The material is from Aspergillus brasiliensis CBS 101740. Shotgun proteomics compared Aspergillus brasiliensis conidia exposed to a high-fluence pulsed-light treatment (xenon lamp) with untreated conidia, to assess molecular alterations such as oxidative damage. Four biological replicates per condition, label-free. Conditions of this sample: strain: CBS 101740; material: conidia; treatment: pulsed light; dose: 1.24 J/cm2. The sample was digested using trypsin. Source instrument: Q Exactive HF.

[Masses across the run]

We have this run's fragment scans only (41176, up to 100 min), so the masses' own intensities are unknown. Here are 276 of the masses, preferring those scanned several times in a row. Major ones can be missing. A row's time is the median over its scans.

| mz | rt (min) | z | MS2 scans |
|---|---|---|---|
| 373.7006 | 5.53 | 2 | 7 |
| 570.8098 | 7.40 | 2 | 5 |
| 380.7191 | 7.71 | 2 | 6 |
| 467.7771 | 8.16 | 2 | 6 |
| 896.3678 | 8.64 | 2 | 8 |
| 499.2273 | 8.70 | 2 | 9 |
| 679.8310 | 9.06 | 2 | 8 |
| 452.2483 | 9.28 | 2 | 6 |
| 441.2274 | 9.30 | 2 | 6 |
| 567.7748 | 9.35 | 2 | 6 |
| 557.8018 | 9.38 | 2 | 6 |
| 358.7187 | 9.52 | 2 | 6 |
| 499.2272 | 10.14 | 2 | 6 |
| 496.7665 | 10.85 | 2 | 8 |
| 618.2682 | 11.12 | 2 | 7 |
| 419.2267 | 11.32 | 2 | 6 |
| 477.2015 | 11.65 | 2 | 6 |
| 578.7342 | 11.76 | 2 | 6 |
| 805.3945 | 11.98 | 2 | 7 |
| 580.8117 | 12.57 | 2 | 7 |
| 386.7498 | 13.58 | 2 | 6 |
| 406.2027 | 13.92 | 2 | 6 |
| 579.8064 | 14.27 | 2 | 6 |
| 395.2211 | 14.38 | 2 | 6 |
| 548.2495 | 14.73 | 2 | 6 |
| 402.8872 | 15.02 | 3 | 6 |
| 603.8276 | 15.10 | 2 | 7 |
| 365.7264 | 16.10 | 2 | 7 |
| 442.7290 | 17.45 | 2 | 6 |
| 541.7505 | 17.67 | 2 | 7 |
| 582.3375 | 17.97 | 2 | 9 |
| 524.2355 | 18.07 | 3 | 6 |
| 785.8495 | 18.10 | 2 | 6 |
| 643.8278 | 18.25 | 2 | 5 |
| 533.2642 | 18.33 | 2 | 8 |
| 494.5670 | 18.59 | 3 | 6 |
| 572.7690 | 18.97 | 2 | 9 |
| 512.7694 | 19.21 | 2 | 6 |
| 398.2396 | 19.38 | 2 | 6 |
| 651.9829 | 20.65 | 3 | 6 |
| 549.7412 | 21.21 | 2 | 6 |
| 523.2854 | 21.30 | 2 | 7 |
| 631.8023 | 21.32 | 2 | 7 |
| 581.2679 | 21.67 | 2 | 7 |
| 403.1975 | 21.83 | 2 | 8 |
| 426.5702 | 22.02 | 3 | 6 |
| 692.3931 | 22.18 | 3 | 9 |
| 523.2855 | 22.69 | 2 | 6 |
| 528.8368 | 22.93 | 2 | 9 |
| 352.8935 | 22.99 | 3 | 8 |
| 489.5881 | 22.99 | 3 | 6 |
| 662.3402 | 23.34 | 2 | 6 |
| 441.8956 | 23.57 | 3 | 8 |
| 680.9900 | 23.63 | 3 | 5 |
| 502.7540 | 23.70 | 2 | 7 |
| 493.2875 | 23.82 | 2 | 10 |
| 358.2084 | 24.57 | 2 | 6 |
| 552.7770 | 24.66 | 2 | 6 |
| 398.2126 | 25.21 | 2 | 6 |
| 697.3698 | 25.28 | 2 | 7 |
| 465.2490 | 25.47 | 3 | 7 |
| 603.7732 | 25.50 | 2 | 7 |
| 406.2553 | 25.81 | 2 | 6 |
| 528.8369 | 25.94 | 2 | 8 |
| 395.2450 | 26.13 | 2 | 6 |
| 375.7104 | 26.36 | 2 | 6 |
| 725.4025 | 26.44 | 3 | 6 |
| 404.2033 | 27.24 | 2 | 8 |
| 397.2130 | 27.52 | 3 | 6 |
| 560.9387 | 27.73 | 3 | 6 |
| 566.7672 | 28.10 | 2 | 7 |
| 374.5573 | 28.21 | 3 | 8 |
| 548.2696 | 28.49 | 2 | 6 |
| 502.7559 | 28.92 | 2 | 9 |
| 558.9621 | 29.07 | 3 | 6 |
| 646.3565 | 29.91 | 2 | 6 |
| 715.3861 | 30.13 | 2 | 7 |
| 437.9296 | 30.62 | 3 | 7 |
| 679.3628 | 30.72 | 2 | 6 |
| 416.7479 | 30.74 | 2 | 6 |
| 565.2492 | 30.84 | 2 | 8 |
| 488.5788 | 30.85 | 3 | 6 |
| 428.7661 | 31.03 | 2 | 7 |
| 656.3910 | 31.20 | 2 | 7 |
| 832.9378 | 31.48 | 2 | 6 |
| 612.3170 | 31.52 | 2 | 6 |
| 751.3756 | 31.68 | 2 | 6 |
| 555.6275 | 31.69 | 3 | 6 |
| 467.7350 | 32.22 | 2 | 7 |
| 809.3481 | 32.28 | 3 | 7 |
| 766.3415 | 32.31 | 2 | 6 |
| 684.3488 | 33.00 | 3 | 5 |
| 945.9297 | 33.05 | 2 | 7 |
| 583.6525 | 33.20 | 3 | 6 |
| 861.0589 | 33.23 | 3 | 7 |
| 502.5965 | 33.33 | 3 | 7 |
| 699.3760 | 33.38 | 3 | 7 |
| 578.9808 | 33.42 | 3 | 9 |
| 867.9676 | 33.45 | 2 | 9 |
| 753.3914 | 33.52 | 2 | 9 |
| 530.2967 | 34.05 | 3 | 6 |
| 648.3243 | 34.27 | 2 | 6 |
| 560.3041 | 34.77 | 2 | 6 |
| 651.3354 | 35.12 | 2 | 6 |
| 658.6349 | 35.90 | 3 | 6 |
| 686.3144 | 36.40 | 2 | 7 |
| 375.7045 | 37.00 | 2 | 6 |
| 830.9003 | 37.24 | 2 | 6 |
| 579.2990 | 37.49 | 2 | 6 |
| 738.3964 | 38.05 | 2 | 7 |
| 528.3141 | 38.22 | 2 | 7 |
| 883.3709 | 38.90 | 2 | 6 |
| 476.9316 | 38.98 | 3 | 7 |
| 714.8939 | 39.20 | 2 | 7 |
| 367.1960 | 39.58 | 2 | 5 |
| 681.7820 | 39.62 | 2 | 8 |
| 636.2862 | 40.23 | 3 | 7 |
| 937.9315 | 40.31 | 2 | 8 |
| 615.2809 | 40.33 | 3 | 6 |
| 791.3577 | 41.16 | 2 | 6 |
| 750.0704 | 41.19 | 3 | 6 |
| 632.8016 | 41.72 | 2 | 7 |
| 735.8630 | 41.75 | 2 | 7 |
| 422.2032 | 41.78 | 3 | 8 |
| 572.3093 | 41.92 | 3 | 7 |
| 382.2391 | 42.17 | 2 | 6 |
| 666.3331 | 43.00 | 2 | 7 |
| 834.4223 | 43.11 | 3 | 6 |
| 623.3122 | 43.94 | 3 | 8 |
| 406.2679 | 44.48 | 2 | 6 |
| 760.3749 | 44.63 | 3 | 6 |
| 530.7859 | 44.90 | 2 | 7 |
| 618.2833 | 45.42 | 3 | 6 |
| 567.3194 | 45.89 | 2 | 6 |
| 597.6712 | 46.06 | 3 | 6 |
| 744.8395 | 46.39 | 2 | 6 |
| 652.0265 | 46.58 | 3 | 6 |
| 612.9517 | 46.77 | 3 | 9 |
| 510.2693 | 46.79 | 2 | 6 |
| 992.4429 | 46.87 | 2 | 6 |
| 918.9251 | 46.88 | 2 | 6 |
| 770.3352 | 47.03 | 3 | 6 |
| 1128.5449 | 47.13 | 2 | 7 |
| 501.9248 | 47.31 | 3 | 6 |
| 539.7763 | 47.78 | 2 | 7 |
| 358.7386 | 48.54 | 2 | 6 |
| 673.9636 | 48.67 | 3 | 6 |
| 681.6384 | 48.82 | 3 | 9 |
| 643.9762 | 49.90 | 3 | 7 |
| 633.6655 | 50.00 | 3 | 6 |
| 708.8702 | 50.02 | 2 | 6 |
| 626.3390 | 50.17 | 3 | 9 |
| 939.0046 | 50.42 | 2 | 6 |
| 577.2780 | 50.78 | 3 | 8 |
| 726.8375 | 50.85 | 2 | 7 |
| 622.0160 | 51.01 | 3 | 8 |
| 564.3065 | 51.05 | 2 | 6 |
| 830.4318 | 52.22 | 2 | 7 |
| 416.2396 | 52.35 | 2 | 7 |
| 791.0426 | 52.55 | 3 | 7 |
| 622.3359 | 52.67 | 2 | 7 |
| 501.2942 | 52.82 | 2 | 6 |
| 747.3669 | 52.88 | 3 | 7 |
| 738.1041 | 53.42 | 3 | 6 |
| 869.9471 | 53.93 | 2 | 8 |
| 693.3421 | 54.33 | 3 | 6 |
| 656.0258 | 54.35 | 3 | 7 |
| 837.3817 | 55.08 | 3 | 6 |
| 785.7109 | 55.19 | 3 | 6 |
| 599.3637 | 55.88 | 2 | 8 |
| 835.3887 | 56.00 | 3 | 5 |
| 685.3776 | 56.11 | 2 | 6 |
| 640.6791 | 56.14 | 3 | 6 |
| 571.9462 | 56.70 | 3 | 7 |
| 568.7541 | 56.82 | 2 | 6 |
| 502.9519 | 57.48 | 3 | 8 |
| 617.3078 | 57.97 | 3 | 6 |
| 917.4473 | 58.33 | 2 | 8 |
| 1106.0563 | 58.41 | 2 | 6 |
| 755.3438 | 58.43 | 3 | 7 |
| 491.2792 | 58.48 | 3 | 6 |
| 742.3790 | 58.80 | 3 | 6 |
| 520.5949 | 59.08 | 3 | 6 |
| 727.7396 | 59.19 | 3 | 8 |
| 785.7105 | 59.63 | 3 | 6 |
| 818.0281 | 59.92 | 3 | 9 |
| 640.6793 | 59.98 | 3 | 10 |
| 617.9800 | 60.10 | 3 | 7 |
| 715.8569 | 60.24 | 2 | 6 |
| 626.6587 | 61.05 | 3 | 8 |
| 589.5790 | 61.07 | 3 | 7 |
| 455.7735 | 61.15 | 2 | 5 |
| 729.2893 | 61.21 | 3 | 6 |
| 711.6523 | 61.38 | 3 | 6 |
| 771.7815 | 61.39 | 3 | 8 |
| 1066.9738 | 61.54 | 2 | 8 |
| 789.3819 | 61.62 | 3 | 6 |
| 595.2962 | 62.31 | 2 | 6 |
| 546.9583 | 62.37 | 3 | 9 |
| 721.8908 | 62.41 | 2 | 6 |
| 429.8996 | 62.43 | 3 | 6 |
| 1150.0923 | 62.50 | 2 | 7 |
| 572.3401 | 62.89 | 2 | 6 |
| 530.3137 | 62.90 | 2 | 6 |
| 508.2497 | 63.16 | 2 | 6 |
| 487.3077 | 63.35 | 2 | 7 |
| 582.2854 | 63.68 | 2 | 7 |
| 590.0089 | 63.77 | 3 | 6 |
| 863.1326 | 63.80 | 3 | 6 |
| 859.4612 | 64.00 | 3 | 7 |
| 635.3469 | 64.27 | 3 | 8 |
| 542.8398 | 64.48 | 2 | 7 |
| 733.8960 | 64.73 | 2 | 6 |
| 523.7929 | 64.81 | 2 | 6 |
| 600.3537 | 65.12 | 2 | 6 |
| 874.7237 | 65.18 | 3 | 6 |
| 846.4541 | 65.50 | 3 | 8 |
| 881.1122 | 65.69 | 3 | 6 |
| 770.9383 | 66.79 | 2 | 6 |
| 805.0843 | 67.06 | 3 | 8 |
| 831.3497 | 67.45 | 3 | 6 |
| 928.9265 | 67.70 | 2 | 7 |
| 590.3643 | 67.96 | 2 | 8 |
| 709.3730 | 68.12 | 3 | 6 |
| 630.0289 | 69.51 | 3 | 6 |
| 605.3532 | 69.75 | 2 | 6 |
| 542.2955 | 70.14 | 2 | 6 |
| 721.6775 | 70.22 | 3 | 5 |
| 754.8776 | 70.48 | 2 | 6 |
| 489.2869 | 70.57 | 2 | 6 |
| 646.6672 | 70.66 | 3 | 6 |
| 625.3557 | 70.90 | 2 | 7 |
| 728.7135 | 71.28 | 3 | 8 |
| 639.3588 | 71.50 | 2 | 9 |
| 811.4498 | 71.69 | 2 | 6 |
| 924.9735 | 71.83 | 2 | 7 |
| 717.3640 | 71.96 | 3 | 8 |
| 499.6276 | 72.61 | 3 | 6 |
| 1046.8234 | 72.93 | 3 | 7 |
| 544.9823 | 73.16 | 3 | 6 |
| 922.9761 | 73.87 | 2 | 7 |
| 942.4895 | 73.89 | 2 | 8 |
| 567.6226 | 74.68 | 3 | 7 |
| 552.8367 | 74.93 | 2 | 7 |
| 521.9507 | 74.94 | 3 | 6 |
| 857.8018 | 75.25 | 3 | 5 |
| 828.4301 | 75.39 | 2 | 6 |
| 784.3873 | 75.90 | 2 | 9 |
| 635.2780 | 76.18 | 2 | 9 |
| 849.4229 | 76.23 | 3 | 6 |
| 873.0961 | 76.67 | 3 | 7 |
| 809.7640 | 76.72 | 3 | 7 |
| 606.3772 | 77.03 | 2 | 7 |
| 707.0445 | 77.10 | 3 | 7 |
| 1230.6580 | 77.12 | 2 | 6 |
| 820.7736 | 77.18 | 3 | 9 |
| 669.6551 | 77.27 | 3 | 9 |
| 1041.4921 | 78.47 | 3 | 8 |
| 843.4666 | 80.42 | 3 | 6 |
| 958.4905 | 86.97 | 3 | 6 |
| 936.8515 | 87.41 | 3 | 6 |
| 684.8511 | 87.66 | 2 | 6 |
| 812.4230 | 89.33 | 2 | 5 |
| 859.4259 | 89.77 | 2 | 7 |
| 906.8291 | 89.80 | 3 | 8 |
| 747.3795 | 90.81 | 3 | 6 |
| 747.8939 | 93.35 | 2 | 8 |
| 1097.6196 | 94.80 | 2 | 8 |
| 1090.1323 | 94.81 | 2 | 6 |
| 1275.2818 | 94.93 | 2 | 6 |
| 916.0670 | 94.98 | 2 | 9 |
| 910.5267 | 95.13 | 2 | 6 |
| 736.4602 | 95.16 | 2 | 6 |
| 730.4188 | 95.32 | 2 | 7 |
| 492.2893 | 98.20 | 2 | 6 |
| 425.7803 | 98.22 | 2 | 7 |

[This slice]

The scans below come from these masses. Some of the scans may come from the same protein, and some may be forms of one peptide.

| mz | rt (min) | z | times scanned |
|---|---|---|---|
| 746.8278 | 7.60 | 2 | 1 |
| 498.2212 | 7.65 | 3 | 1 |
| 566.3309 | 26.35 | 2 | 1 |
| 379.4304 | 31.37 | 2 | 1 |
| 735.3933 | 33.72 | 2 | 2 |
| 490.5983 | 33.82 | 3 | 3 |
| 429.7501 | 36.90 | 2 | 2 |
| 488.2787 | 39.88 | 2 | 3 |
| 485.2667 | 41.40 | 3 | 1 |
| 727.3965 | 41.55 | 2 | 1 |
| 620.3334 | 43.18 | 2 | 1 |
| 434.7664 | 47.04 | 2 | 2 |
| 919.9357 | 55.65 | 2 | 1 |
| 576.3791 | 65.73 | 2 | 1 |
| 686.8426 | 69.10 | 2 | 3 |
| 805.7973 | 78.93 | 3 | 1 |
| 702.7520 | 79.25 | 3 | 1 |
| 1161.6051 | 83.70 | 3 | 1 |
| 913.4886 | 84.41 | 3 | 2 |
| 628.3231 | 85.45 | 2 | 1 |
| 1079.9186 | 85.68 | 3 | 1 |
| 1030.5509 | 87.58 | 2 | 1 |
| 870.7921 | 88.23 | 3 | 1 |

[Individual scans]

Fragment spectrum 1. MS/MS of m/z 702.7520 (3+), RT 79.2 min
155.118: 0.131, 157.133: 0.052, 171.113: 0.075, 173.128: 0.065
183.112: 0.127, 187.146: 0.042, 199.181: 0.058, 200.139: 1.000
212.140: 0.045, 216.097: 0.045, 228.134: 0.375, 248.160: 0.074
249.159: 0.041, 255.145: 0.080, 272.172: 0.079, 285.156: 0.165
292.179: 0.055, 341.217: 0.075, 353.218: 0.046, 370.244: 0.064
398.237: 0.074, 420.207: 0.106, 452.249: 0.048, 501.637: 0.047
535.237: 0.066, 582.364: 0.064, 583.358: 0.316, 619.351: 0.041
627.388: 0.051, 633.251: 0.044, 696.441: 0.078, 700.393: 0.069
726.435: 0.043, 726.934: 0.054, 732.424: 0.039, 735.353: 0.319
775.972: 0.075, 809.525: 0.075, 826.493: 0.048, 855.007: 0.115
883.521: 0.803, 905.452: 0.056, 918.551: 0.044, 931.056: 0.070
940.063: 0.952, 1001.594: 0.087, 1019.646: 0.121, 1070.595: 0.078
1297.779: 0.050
Interpreted peaks: a2 at 200.139; int. GGT at 216.097; b2 at 228.134; y2-NH3 at 255.145; y2 at 272.172; y5^2+ at 292.179; b3 at 341.217; a4 at 370.244; b4 at 398.237; y5 at 583.358; y6 at 696.441; y12^2+ at 726.435; y12^2+ isotope at 726.934; y13^2+ at 775.972; y7 at 809.525; y14^2+ at 826.493; y15^2+ at 855.007; y16^2+ at 883.521; y17-H2O^2+ at 931.056; y17^2+ at 940.063; y9 at 1019.646
Likeliest peptide: NILGGTVFREPIIIPTIPR
ID confidence: 99%
Probable co-eluting peptide: LGNLIAIYDDNGISIDGDTK, 3+, precursor 703.02. Ions: b2 at 171.113; y2 at 248.160; b3 at 285.156; y4 at 420.207; y5 at 535.237; b6 at 582.364; y7 at 735.353; y9 at 905.452

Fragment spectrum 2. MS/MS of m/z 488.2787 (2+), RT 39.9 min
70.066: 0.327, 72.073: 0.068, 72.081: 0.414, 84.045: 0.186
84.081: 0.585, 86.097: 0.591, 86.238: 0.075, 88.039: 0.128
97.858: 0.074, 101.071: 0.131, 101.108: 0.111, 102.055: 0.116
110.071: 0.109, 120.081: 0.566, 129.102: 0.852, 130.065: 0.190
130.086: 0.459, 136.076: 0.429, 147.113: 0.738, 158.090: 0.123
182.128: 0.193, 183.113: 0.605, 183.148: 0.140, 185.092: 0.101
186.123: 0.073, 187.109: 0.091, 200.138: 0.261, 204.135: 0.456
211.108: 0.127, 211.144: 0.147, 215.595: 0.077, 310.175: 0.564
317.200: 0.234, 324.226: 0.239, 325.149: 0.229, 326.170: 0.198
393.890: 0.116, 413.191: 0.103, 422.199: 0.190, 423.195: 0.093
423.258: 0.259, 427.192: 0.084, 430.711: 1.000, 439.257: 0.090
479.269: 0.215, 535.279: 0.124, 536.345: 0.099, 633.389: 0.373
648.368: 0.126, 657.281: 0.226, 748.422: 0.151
Interpreted peaks: P immonium at 70.066; V immonium at 72.081; Q-NH3 immonium at 84.045; K-NH3 immonium at 84.081; L/I immonium at 86.097; D immonium at 88.039; a1 at 101.071; K immonium at 101.108; y1-H2O at 129.102; y1-NH3 at 130.086; Y immonium at 136.076; y1 at 147.113; int. PL-CO at 183.148; a2 at 200.138; b2-NH3 at 211.108; int. PL at 211.144; y2 at 310.175; y5^2+ at 317.200; int. PLL at 324.226; b3-H2O at 325.149; int. DPL at 326.170; b4-H2O at 422.199; y3 at 423.258; int. DPLL at 439.257; precursor-H2O^2+ at 479.269; b5-H2O at 535.279; y4 at 536.345; y5 at 633.389; b6-H2O at 648.368; y6 at 748.422
Likeliest peptide: QVDPLLYK
ID confidence: 98%

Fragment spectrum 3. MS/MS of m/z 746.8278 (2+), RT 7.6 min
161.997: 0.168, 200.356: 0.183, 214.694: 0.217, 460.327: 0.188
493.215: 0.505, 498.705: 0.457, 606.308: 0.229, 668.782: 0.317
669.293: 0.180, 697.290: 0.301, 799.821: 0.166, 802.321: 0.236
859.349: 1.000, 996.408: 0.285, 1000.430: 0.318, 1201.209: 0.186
Interpreted peaks: y4 at 493.215; y9^2+ at 498.705; y12^2+ at 668.782; y13^2+ at 697.290; y7 at 802.321; y8 at 859.349; y9 at 996.408; b10 at 1000.430
Likeliest peptide: VGGPWHGGHDGTC(+57.02)R
ID confidence: 90%

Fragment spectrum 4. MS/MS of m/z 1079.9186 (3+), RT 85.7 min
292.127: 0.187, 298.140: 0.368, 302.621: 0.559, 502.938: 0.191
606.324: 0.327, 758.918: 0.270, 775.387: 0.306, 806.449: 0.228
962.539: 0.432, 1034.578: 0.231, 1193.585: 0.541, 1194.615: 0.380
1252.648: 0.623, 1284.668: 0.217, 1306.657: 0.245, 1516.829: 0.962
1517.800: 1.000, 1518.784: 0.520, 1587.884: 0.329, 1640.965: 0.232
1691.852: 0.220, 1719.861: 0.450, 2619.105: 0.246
Interpreted peaks: int. PAE at 298.140; y5 at 606.324; y14^2+ at 758.918; b15^2+ at 775.387; y7 at 806.449; y9 at 962.539; b12 at 1252.648; y14 at 1516.829; y15 at 1587.884; b17 at 1719.861
Likeliest peptide: AEAVVRVPSDLDPAEVAPLLC(+57.02)AGVTVFNGIR selected as M+2
ID confidence: 60%

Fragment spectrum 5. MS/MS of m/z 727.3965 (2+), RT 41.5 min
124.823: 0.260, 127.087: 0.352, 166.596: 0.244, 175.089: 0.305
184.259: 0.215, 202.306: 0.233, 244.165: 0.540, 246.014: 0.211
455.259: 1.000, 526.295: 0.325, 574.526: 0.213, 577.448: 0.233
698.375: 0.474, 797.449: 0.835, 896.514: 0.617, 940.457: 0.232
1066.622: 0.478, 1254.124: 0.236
Interpreted peaks: a2 at 175.089; y2 at 244.165; y4 at 455.259; y5 at 526.295; y7 at 698.375; y8 at 797.449; y9 at 896.514; y11 at 1066.622
Likeliest peptide: AMGGAGLVVATAPNPK
ID confidence: 90%

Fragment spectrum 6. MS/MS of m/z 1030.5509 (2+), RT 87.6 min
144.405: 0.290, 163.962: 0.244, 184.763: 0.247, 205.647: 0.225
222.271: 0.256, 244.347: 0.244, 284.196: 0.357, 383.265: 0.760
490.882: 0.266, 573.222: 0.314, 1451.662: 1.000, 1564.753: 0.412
Interpreted peaks: b3 at 284.196; b4 at 383.265; y12 at 1451.662; y13 at 1564.753
Likeliest peptide: GIIVIIPDAFGWEFVNNR
ID confidence: 60%

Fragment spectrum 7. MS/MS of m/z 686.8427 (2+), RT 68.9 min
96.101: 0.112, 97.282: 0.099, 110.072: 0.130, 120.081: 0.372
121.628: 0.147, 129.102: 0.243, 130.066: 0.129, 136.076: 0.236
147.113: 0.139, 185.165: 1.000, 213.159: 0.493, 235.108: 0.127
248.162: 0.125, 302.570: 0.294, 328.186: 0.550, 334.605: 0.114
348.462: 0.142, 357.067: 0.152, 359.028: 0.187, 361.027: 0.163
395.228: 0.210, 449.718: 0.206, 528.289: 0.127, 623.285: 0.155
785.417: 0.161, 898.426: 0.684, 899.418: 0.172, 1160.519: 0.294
Interpreted peaks: F immonium at 120.081; y1-H2O at 129.102; Y immonium at 136.076; y1 at 147.113; a2 at 185.165; b2 at 213.159; y2 at 248.162; b3 at 328.186; y3 at 395.228; y8^2+ at 449.718; y8 at 898.426; y10 at 1160.519
Likeliest peptide: LVDFPDAGYFTK
ID confidence: 99%

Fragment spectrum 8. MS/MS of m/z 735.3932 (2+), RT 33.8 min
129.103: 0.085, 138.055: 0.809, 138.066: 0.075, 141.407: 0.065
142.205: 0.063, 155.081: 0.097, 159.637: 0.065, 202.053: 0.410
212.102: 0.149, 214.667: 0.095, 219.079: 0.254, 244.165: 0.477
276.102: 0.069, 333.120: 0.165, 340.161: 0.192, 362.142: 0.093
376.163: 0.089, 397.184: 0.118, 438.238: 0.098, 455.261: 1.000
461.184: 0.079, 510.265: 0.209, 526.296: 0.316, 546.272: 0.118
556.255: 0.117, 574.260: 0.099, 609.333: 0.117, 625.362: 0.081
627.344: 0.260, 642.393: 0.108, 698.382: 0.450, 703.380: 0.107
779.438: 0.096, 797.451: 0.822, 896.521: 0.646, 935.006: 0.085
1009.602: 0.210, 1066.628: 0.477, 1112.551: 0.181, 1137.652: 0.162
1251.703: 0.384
Relative to scan 5, the neutral mass is about 15.99 Da heavier. The peaks in common include that scan's y2, y4, y5, y7, y8, y9 and y11.
Interpreted peaks: y1-H2O at 129.103; b2-CH4SO at 155.081; b3-CH4SO at 212.102; b2 at 219.079; y2 at 244.165; b3 at 276.102; b4 at 333.120; b5-CH4SO at 340.161; b6-CH4SO at 397.184; y4-NH3 at 438.238; y4 at 455.261; b6 at 461.184; b7-CH4SO at 510.265; y5 at 526.296; a7 at 546.272; b7-H2O at 556.255; b7 at 574.260; y6-H2O at 609.333; y6 at 627.344; y7 at 698.382; y8-H2O at 779.438; y8 at 797.451; y9 at 896.521; y10 at 1009.602; y11 at 1066.628; y12 at 1137.652; y14 at 1251.703
Likeliest peptide: AM(+15.99)GGAGLVVATAPNPK
ID confidence: 99%

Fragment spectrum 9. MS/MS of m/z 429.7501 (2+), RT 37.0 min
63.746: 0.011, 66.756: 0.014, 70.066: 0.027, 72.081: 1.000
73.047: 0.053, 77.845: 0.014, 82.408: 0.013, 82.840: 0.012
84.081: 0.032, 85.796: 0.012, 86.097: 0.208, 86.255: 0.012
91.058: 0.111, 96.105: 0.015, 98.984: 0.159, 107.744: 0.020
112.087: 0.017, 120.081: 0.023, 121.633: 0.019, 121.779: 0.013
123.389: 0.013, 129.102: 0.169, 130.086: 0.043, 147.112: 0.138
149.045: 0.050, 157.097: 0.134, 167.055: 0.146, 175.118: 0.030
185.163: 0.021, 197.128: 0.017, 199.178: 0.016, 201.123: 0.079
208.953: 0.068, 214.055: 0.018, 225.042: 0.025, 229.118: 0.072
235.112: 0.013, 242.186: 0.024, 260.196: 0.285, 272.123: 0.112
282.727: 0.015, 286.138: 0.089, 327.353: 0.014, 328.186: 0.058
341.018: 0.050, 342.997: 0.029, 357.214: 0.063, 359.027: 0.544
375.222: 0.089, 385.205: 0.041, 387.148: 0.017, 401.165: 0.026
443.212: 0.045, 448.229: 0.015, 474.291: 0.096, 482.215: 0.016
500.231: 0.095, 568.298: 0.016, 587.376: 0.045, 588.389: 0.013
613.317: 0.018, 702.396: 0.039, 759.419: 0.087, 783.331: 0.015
Interpreted peaks: V immonium at 72.081; K-NH3 immonium at 84.081; L/I immonium at 86.097; y1-H2O at 129.102; y1-NH3 at 130.086; y1 at 147.112; int. EV-CO at 201.123; int. EV at 229.118; y2-H2O at 242.186; y2 at 260.196; b3 at 286.138; int. EVV at 328.186; a4 at 357.214; b4 at 385.205; int. EVVD at 443.212; y4 at 474.291; b5-H2O at 482.215; b5 at 500.231
Likeliest peptide: GEVVDVLK
ID confidence: 80%
Could also be: GVEVDVLK (prob. 10%)
The order of two neighbouring residues is in doubt.

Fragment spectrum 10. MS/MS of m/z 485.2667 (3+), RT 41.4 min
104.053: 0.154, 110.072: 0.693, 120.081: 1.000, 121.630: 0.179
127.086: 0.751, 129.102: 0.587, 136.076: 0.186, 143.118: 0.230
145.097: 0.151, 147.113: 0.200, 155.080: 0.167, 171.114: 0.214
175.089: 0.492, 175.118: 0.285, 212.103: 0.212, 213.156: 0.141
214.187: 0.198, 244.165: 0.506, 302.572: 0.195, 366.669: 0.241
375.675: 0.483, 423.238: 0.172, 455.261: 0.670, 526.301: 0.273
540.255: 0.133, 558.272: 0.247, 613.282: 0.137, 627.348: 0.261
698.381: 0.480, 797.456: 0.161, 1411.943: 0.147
Same neutral mass as scan 5, at another charge and at about the same time. Recurring here: scan 5's y2, y4, y5, y7 and y8.
Interpreted peaks: M immonium at 104.053; y1-H2O at 129.102; y1 at 147.113; a2 at 175.089; y2 at 244.165; y4 at 455.261; y5 at 526.301; b7-H2O at 540.255; b7 at 558.272; y6 at 627.348; y7 at 698.381; y8 at 797.456
Likeliest peptide: AMGGAGLVVATAPNPK
ID confidence: 99%

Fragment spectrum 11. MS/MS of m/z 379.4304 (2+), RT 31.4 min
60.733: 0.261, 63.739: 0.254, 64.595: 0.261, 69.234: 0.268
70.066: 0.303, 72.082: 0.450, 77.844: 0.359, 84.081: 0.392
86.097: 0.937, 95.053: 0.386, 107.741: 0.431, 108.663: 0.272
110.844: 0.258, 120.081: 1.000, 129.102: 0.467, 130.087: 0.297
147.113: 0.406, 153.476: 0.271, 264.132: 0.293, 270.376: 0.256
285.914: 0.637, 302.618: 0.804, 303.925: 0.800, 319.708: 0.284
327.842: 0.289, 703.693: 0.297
Interpreted peaks: -
Likeliest peptide: no reliable match

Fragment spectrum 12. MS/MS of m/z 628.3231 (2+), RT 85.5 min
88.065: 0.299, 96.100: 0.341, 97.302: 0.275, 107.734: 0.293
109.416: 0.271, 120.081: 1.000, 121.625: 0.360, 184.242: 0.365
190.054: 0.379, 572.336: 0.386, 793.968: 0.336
Interpreted peaks: F immonium at 120.081; b1 at 190.054; y5 at 572.336
Likeliest peptide: (+42.01)-M(+15.99)FSFLPQISK
ID confidence: 60%

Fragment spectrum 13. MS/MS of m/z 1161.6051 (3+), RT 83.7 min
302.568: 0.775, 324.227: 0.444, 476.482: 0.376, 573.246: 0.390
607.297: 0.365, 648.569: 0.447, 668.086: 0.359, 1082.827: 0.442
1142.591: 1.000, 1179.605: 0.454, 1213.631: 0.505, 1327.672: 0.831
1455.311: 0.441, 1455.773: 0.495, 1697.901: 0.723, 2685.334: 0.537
Interpreted peaks: int. LPL at 324.227; b5 at 573.246; y10 at 1142.591; y11 at 1213.631; y12 at 1327.672; y16 at 1697.901
Likeliest peptide: SQDELPLIVEAPGTAYVGTLVNAPLSFHTEGVR selected as M+2
ID confidence: 60%

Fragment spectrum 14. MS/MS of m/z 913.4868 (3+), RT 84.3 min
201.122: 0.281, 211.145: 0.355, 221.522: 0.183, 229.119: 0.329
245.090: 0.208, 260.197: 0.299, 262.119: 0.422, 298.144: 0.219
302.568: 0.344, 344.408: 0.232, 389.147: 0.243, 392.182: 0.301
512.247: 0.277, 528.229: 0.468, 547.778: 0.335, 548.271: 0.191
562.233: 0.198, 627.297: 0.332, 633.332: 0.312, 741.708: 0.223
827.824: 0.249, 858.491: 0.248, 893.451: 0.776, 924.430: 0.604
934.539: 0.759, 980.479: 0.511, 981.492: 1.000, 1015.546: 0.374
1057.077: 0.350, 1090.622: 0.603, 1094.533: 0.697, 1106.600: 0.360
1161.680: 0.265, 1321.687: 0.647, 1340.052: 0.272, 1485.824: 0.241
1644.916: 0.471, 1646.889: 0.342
Interpreted peaks: int. PSDLD at 528.229; b6 at 627.297; y16^2+ at 858.491; b9 at 924.430; y8 at 934.539; y10 at 1090.622; b11 at 1094.533; y11 at 1161.680; y12 at 1321.687; y15 at 1644.916
Likeliest peptide: VPSDLDPAEVAPLLC(+57.02)AGVTVFNGIRK
ID confidence: 90%

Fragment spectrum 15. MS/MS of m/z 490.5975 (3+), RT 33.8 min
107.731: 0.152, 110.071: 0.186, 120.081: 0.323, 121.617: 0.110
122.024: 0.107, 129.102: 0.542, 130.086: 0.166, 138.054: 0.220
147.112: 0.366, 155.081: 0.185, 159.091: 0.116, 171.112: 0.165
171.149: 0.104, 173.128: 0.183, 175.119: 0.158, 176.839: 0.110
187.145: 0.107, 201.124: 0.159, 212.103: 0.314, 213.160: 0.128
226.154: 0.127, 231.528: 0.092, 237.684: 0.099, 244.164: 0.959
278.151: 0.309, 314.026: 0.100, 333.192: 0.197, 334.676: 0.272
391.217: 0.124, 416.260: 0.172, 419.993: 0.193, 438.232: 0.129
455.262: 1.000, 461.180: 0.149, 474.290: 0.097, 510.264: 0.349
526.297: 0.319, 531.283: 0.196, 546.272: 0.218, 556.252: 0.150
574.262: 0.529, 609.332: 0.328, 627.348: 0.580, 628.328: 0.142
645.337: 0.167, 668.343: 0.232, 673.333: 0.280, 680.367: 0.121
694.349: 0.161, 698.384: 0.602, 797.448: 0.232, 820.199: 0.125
The same neutral mass as scan 8, in a different charge state and at about the same time. Recurring here: that scan's b6, b7, y2, y4, y5, y6, y7 and y8.
Interpreted peaks: y1-H2O at 129.102; y1-NH3 at 130.086; y1 at 147.112; b2-CH4SO at 155.081; int. GL at 171.112; b3-CH4SO at 212.103; int. LV at 213.160; y2-H2O at 226.154; y2 at 244.164; y4-NH3 at 438.232; y4 at 455.262; b6 at 461.180; b7-CH4SO at 510.264; y5 at 526.297; a7 at 546.272; b7-H2O at 556.252; b7 at 574.262; y6-H2O at 609.332; y6 at 627.348; a8 at 645.337; b8 at 673.333; y7-H2O at 680.367; y7 at 698.384; y8 at 797.448
Likeliest peptide: AM(+15.99)GGAGLVVATAPNPK
ID confidence: 99%

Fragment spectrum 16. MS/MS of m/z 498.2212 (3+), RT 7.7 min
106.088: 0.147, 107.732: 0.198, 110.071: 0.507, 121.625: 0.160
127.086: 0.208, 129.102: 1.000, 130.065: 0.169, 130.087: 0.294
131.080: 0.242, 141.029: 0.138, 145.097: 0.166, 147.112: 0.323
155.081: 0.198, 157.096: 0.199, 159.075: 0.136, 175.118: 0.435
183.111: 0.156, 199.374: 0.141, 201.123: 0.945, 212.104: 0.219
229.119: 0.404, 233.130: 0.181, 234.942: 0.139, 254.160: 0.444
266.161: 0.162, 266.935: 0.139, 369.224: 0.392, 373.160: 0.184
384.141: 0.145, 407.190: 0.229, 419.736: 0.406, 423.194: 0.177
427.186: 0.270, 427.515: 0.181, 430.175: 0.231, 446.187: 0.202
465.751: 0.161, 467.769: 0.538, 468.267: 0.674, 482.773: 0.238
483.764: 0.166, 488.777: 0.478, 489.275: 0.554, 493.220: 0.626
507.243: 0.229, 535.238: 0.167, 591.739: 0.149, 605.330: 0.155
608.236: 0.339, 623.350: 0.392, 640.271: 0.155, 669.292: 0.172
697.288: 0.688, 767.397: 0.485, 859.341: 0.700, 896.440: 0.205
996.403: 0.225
Same neutral mass as scan 3, in a different charge state and at about the same time. Shared peaks include scan 3's y4, y8, y9 and y13^2+.
Interpreted peaks: H immonium at 110.071; a2 at 129.102; b2 at 157.096; y1 at 175.118; int. GGP at 212.104; y6^2+ at 373.160; y8^2+ at 430.175; y12^3+ at 446.187; y4 at 493.220; int. PWHGG at 535.238; y10^2+ at 591.739; y5 at 608.236; y11^2+ at 640.271; y13^2+ at 697.288; y8 at 859.341; y9 at 996.403
Likeliest peptide: VGGPWHGGHDGTC(+57.02)R
ID confidence: 99%

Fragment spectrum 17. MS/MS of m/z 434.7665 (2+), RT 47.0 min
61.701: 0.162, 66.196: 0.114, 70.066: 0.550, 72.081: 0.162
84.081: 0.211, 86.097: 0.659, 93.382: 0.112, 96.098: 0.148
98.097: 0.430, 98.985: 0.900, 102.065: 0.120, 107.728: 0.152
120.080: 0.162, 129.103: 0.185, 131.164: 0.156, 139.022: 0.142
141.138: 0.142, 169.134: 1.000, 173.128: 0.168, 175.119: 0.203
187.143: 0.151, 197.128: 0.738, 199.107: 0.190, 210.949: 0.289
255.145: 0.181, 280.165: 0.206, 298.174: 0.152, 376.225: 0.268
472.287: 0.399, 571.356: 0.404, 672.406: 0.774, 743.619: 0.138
Interpreted peaks: -
Likeliest peptide: no peptide assigned

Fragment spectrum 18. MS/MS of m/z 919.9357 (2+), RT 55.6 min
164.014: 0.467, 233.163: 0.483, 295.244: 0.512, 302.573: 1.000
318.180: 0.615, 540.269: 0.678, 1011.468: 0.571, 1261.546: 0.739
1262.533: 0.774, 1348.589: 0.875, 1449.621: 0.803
Interpreted peaks: a2 at 233.163; b3 at 318.180; y4 at 540.269; y8 at 1011.468; y10 at 1261.546; y11 at 1348.589; y12 at 1449.621
Likeliest peptide: LFGATSSYDENIYTTR selected as M+1
ID confidence: 90%

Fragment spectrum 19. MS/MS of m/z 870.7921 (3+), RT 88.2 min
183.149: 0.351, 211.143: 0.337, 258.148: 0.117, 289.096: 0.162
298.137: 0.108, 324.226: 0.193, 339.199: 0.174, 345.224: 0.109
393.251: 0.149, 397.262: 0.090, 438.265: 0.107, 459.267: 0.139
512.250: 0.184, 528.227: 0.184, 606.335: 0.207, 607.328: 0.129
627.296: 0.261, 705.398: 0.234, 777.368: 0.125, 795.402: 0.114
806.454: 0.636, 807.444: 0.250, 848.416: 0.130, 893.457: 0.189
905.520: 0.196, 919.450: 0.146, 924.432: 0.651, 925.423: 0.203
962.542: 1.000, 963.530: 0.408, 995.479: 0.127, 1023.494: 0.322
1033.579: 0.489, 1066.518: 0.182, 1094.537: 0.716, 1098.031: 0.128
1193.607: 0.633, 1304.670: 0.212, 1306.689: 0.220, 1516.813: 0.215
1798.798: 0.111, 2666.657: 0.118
Relative to scan 14, the neutral mass is about 128.08 Da lighter. The peaks in common include that scan's b6, b9 and b11. Moved by the same mass: that scan's y8 to 806.454 (y7 here), y10 to 962.542 (y9 here), y11 to 1033.579 (y10 here), y12 to 1193.607 (y11 here), y15 to 1516.813 (y14 here).
Interpreted peaks: int. PL-CO at 183.149; int. PL at 211.143; int. C(+57.02)AG at 289.096; int. PAE at 298.137; int. PLL at 324.226; y3 at 345.224; y4 at 459.267; int. PSDLD at 528.227; y5 at 606.335; b6 at 627.296; y6 at 705.398; b8-H2O at 777.368; y7 at 806.454; y8 at 905.520; b9 at 924.432; y9 at 962.542; b10 at 1023.494; y10 at 1033.579; b11 at 1094.537; y11 at 1193.607; b13 at 1304.670; y12 at 1306.689; y14 at 1516.813
Likeliest peptide: VPSDLDPAEVAPLLC(+57.02)AGVTVFNGIR
ID confidence: 99%

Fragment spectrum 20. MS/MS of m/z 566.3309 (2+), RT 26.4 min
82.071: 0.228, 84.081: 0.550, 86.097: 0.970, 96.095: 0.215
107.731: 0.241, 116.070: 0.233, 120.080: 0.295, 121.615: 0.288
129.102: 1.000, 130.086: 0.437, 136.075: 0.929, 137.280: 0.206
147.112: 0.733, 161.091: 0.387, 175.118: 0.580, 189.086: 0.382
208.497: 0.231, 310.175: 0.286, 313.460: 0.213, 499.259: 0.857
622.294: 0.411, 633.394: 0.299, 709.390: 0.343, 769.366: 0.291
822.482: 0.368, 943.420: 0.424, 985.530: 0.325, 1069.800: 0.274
Compared with scan 2, the neutral mass is about 156.10 Da heavier. The peaks in common include scan 2's y1, y2 and y5.
Interpreted peaks: K-NH3 immonium at 84.081; L/I immonium at 86.097; y1-H2O at 129.102; y1-NH3 at 130.086; Y immonium at 136.075; y1 at 147.112; y2 at 310.175; b4 at 499.259; y5 at 633.394; b6 at 709.390; b7 at 822.482; b8 at 985.530
Likeliest peptide: RQVDPLLYK
ID confidence: 98%

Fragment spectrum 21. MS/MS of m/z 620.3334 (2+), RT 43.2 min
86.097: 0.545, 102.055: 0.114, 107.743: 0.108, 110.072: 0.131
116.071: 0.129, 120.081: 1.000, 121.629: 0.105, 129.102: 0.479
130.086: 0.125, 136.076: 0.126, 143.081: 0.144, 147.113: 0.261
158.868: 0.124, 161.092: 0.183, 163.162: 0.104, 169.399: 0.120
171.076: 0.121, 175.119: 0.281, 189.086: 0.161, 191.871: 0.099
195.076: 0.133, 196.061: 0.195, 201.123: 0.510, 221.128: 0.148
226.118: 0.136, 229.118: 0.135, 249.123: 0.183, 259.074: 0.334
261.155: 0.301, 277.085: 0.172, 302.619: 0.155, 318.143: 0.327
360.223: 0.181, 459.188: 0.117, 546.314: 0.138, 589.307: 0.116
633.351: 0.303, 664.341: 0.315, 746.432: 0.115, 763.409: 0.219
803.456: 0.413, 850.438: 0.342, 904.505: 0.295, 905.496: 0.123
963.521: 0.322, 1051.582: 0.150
Interpreted peaks: L/I immonium at 86.097; F immonium at 120.081; y1-H2O at 129.102; y1-NH3 at 130.086; y1 at 147.113; a2 at 161.092; b2-H2O at 171.076; b2 at 189.086; int. IS at 201.123; int. TF-CO at 221.128; int. TF at 249.123; y2 at 261.155; b3-H2O at 318.143; y3 at 360.223; y5 at 546.314; b6-H2O at 589.307; y6 at 633.351; y7 at 746.432; y8 at 803.456; y9 at 904.505; y10 at 1051.582
Likeliest peptide: STFTGISSVVNK
ID confidence: 99%
Probable co-eluting peptide: EM(+15.99)LSVSGTIMR, 2+, precursor 620.31. Ions: y1 at 175.119; b2 at 277.085; y6 at 664.341; y7 at 763.409; y8 at 850.438; y9 at 963.521

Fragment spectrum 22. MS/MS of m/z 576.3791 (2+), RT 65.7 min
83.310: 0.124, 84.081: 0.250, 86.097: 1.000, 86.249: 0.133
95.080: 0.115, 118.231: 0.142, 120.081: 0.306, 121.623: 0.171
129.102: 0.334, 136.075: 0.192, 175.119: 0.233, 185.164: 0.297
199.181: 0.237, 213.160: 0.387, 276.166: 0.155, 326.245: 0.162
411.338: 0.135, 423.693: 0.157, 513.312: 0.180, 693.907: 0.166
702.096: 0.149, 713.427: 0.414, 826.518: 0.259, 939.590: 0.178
Interpreted peaks: L/I immonium at 86.097; y1 at 175.119; a2 at 185.164; b2 at 213.160; b3 at 326.245; y5 at 513.312; y7 at 713.427; y8 at 826.518; y9 at 939.590
Likeliest peptide: IVIITVGLPAR
ID confidence: 99%

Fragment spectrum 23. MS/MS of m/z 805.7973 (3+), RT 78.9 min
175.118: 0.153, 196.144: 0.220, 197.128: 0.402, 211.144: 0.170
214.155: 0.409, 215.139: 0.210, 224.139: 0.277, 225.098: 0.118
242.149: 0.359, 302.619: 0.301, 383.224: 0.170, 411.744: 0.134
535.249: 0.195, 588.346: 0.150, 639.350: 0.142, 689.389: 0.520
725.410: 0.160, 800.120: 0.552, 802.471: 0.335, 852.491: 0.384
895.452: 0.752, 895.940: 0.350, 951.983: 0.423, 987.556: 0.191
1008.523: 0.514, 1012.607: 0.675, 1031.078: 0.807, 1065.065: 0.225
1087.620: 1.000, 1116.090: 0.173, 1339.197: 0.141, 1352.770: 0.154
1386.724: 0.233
Interpreted peaks: y1 at 175.118; int. TI-H2O at 197.128; int. PL at 211.144; a2 at 214.155; int. TI at 215.139; b2-H2O at 224.139; b2 at 242.149; int. PPPGAD at 535.249; y5 at 588.346; y6 at 689.389; y14^2+ at 725.410; precursor-NH3^3+ at 800.120; y7 at 802.471; b8-NH3 at 852.491; y19^2+ at 987.556; y9 at 1012.607; y20^2+ at 1031.078; y21^2+ at 1087.620; y13 at 1352.770; b14-NH3 at 1386.724
Likeliest peptide: QLLSGTIRPPPGADPLLTVLNSR
ID confidence: 90%

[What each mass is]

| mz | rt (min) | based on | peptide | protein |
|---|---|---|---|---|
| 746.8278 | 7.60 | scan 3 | VGGPWHGGHDGTC(+57.02)R | Enoyl reductase (ER) domain-containing protein (A0A1L9UD52) |
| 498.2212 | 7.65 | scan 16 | VGGPWHGGHDGTC(+57.02)R | Enoyl reductase (ER) domain-containing protein (A0A1L9UD52) |
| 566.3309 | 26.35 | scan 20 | RQVDPLLYK | Mitochondrial thiamine pyrophosphate carrier 1 (A0A1L9UVA5) |
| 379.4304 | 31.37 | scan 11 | unknown | - |
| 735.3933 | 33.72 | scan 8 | AM(+15.99)GGAGLVVATAPNPK | Enoyl reductase (ER) domain-containing protein (A0A1L9UD52) |
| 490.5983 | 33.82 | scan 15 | AM(+15.99)GGAGLVVATAPNPK | Enoyl reductase (ER) domain-containing protein (A0A1L9UD52) |
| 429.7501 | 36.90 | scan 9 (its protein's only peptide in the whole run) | GEVVDVLK (uncertain) | Uncharacterized protein (A0A1L9UCU9), if the peptide is right (rests on one peptide) |
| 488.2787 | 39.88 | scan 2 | QVDPLLYK | Mitochondrial thiamine pyrophosphate carrier 1 (A0A1L9UVA5) |
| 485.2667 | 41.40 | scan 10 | AMGGAGLVVATAPNPK | Enoyl reductase (ER) domain-containing protein (A0A1L9UD52) |
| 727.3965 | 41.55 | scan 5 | AMGGAGLVVATAPNPK | Enoyl reductase (ER) domain-containing protein (A0A1L9UD52) |
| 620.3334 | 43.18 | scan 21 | STFTGISSVVNK | Mitochondrial thiamine pyrophosphate carrier 1 (A0A1L9UVA5) |
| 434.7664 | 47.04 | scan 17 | unknown | - |
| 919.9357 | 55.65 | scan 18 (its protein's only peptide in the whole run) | LFGATSSYDENIYTTR selected as M+1 | LsmAD domain-containing protein (A0A1L9UR24) (rests on one peptide) |
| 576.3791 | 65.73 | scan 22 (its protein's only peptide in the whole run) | IVIITVGLPAR | Elongator complex protein 2 (A0A1L9UC03) (rests on one peptide) |
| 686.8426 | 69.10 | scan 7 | LVDFPDAGYFTK | AMP-dependent synthetase/ligase domain-containing protein (A0A1L9UJP5) |
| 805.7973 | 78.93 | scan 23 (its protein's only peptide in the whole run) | QLLSGTIRPPPGADPLLTVLNSR | SH3 domain-containing protein (A0A1L9V184) (rests on one peptide) |
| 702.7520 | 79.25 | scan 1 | NILGGTVFREPIIIPTIPR | Isocitrate dehydrogenase [NADP] (A0A1L9UV74) |
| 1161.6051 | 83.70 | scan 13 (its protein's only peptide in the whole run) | SQDELPLIVEAPGTAYVGTLVNAPLSFHTEGVR selected as M+2 (uncertain) | leucine--tRNA ligase (A0A1L9UNT7), if the peptide is right (rests on one peptide) |
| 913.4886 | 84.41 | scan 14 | VPSDLDPAEVAPLLC(+57.02)AGVTVFNGIRK | Enoyl reductase (ER) domain-containing protein (A0A1L9UD52) |
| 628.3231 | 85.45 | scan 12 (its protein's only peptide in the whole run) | (+42.01)-M(+15.99)FSFLPQISK (uncertain) | MGS207 protein (A0A1L9UK93), if the peptide is right (rests on one peptide) |
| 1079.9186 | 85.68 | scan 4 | AEAVVRVPSDLDPAEVAPLLC(+57.02)AGVTVFNGIR selected as M+2 (uncertain) | Enoyl reductase (ER) domain-containing protein (A0A1L9UD52), if the peptide is right |
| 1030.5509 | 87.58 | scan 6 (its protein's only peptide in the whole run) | GIIVIIPDAFGWEFVNNR (uncertain) | Dienelactone hydrolase domain-containing protein (A0A1L9UHM3), if the peptide is right (rests on one peptide) |
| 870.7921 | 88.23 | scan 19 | VPSDLDPAEVAPLLC(+57.02)AGVTVFNGIR | Enoyl reductase (ER) domain-containing protein (A0A1L9UD52) |

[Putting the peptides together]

- Scans 2, 20 and 21: 3 peptides of Mitochondrial thiamine pyrophosphate carrier 1 (ASPBRDRAFT_143710, A0A1L9UVA5). These scans cover residues 112-120 and 219-230 of its 378 residues.
- Scans 3, 5, 8, 10, 14, 15, 16 and 19: 4 peptides of Enoyl reductase (ER) domain-containing protein (ASPBRDRAFT_131303, A0A1L9UD52). These scans cover residues 87-100, 138-163 and 230-245 of its 339 residues. Scan 4 may belong here too.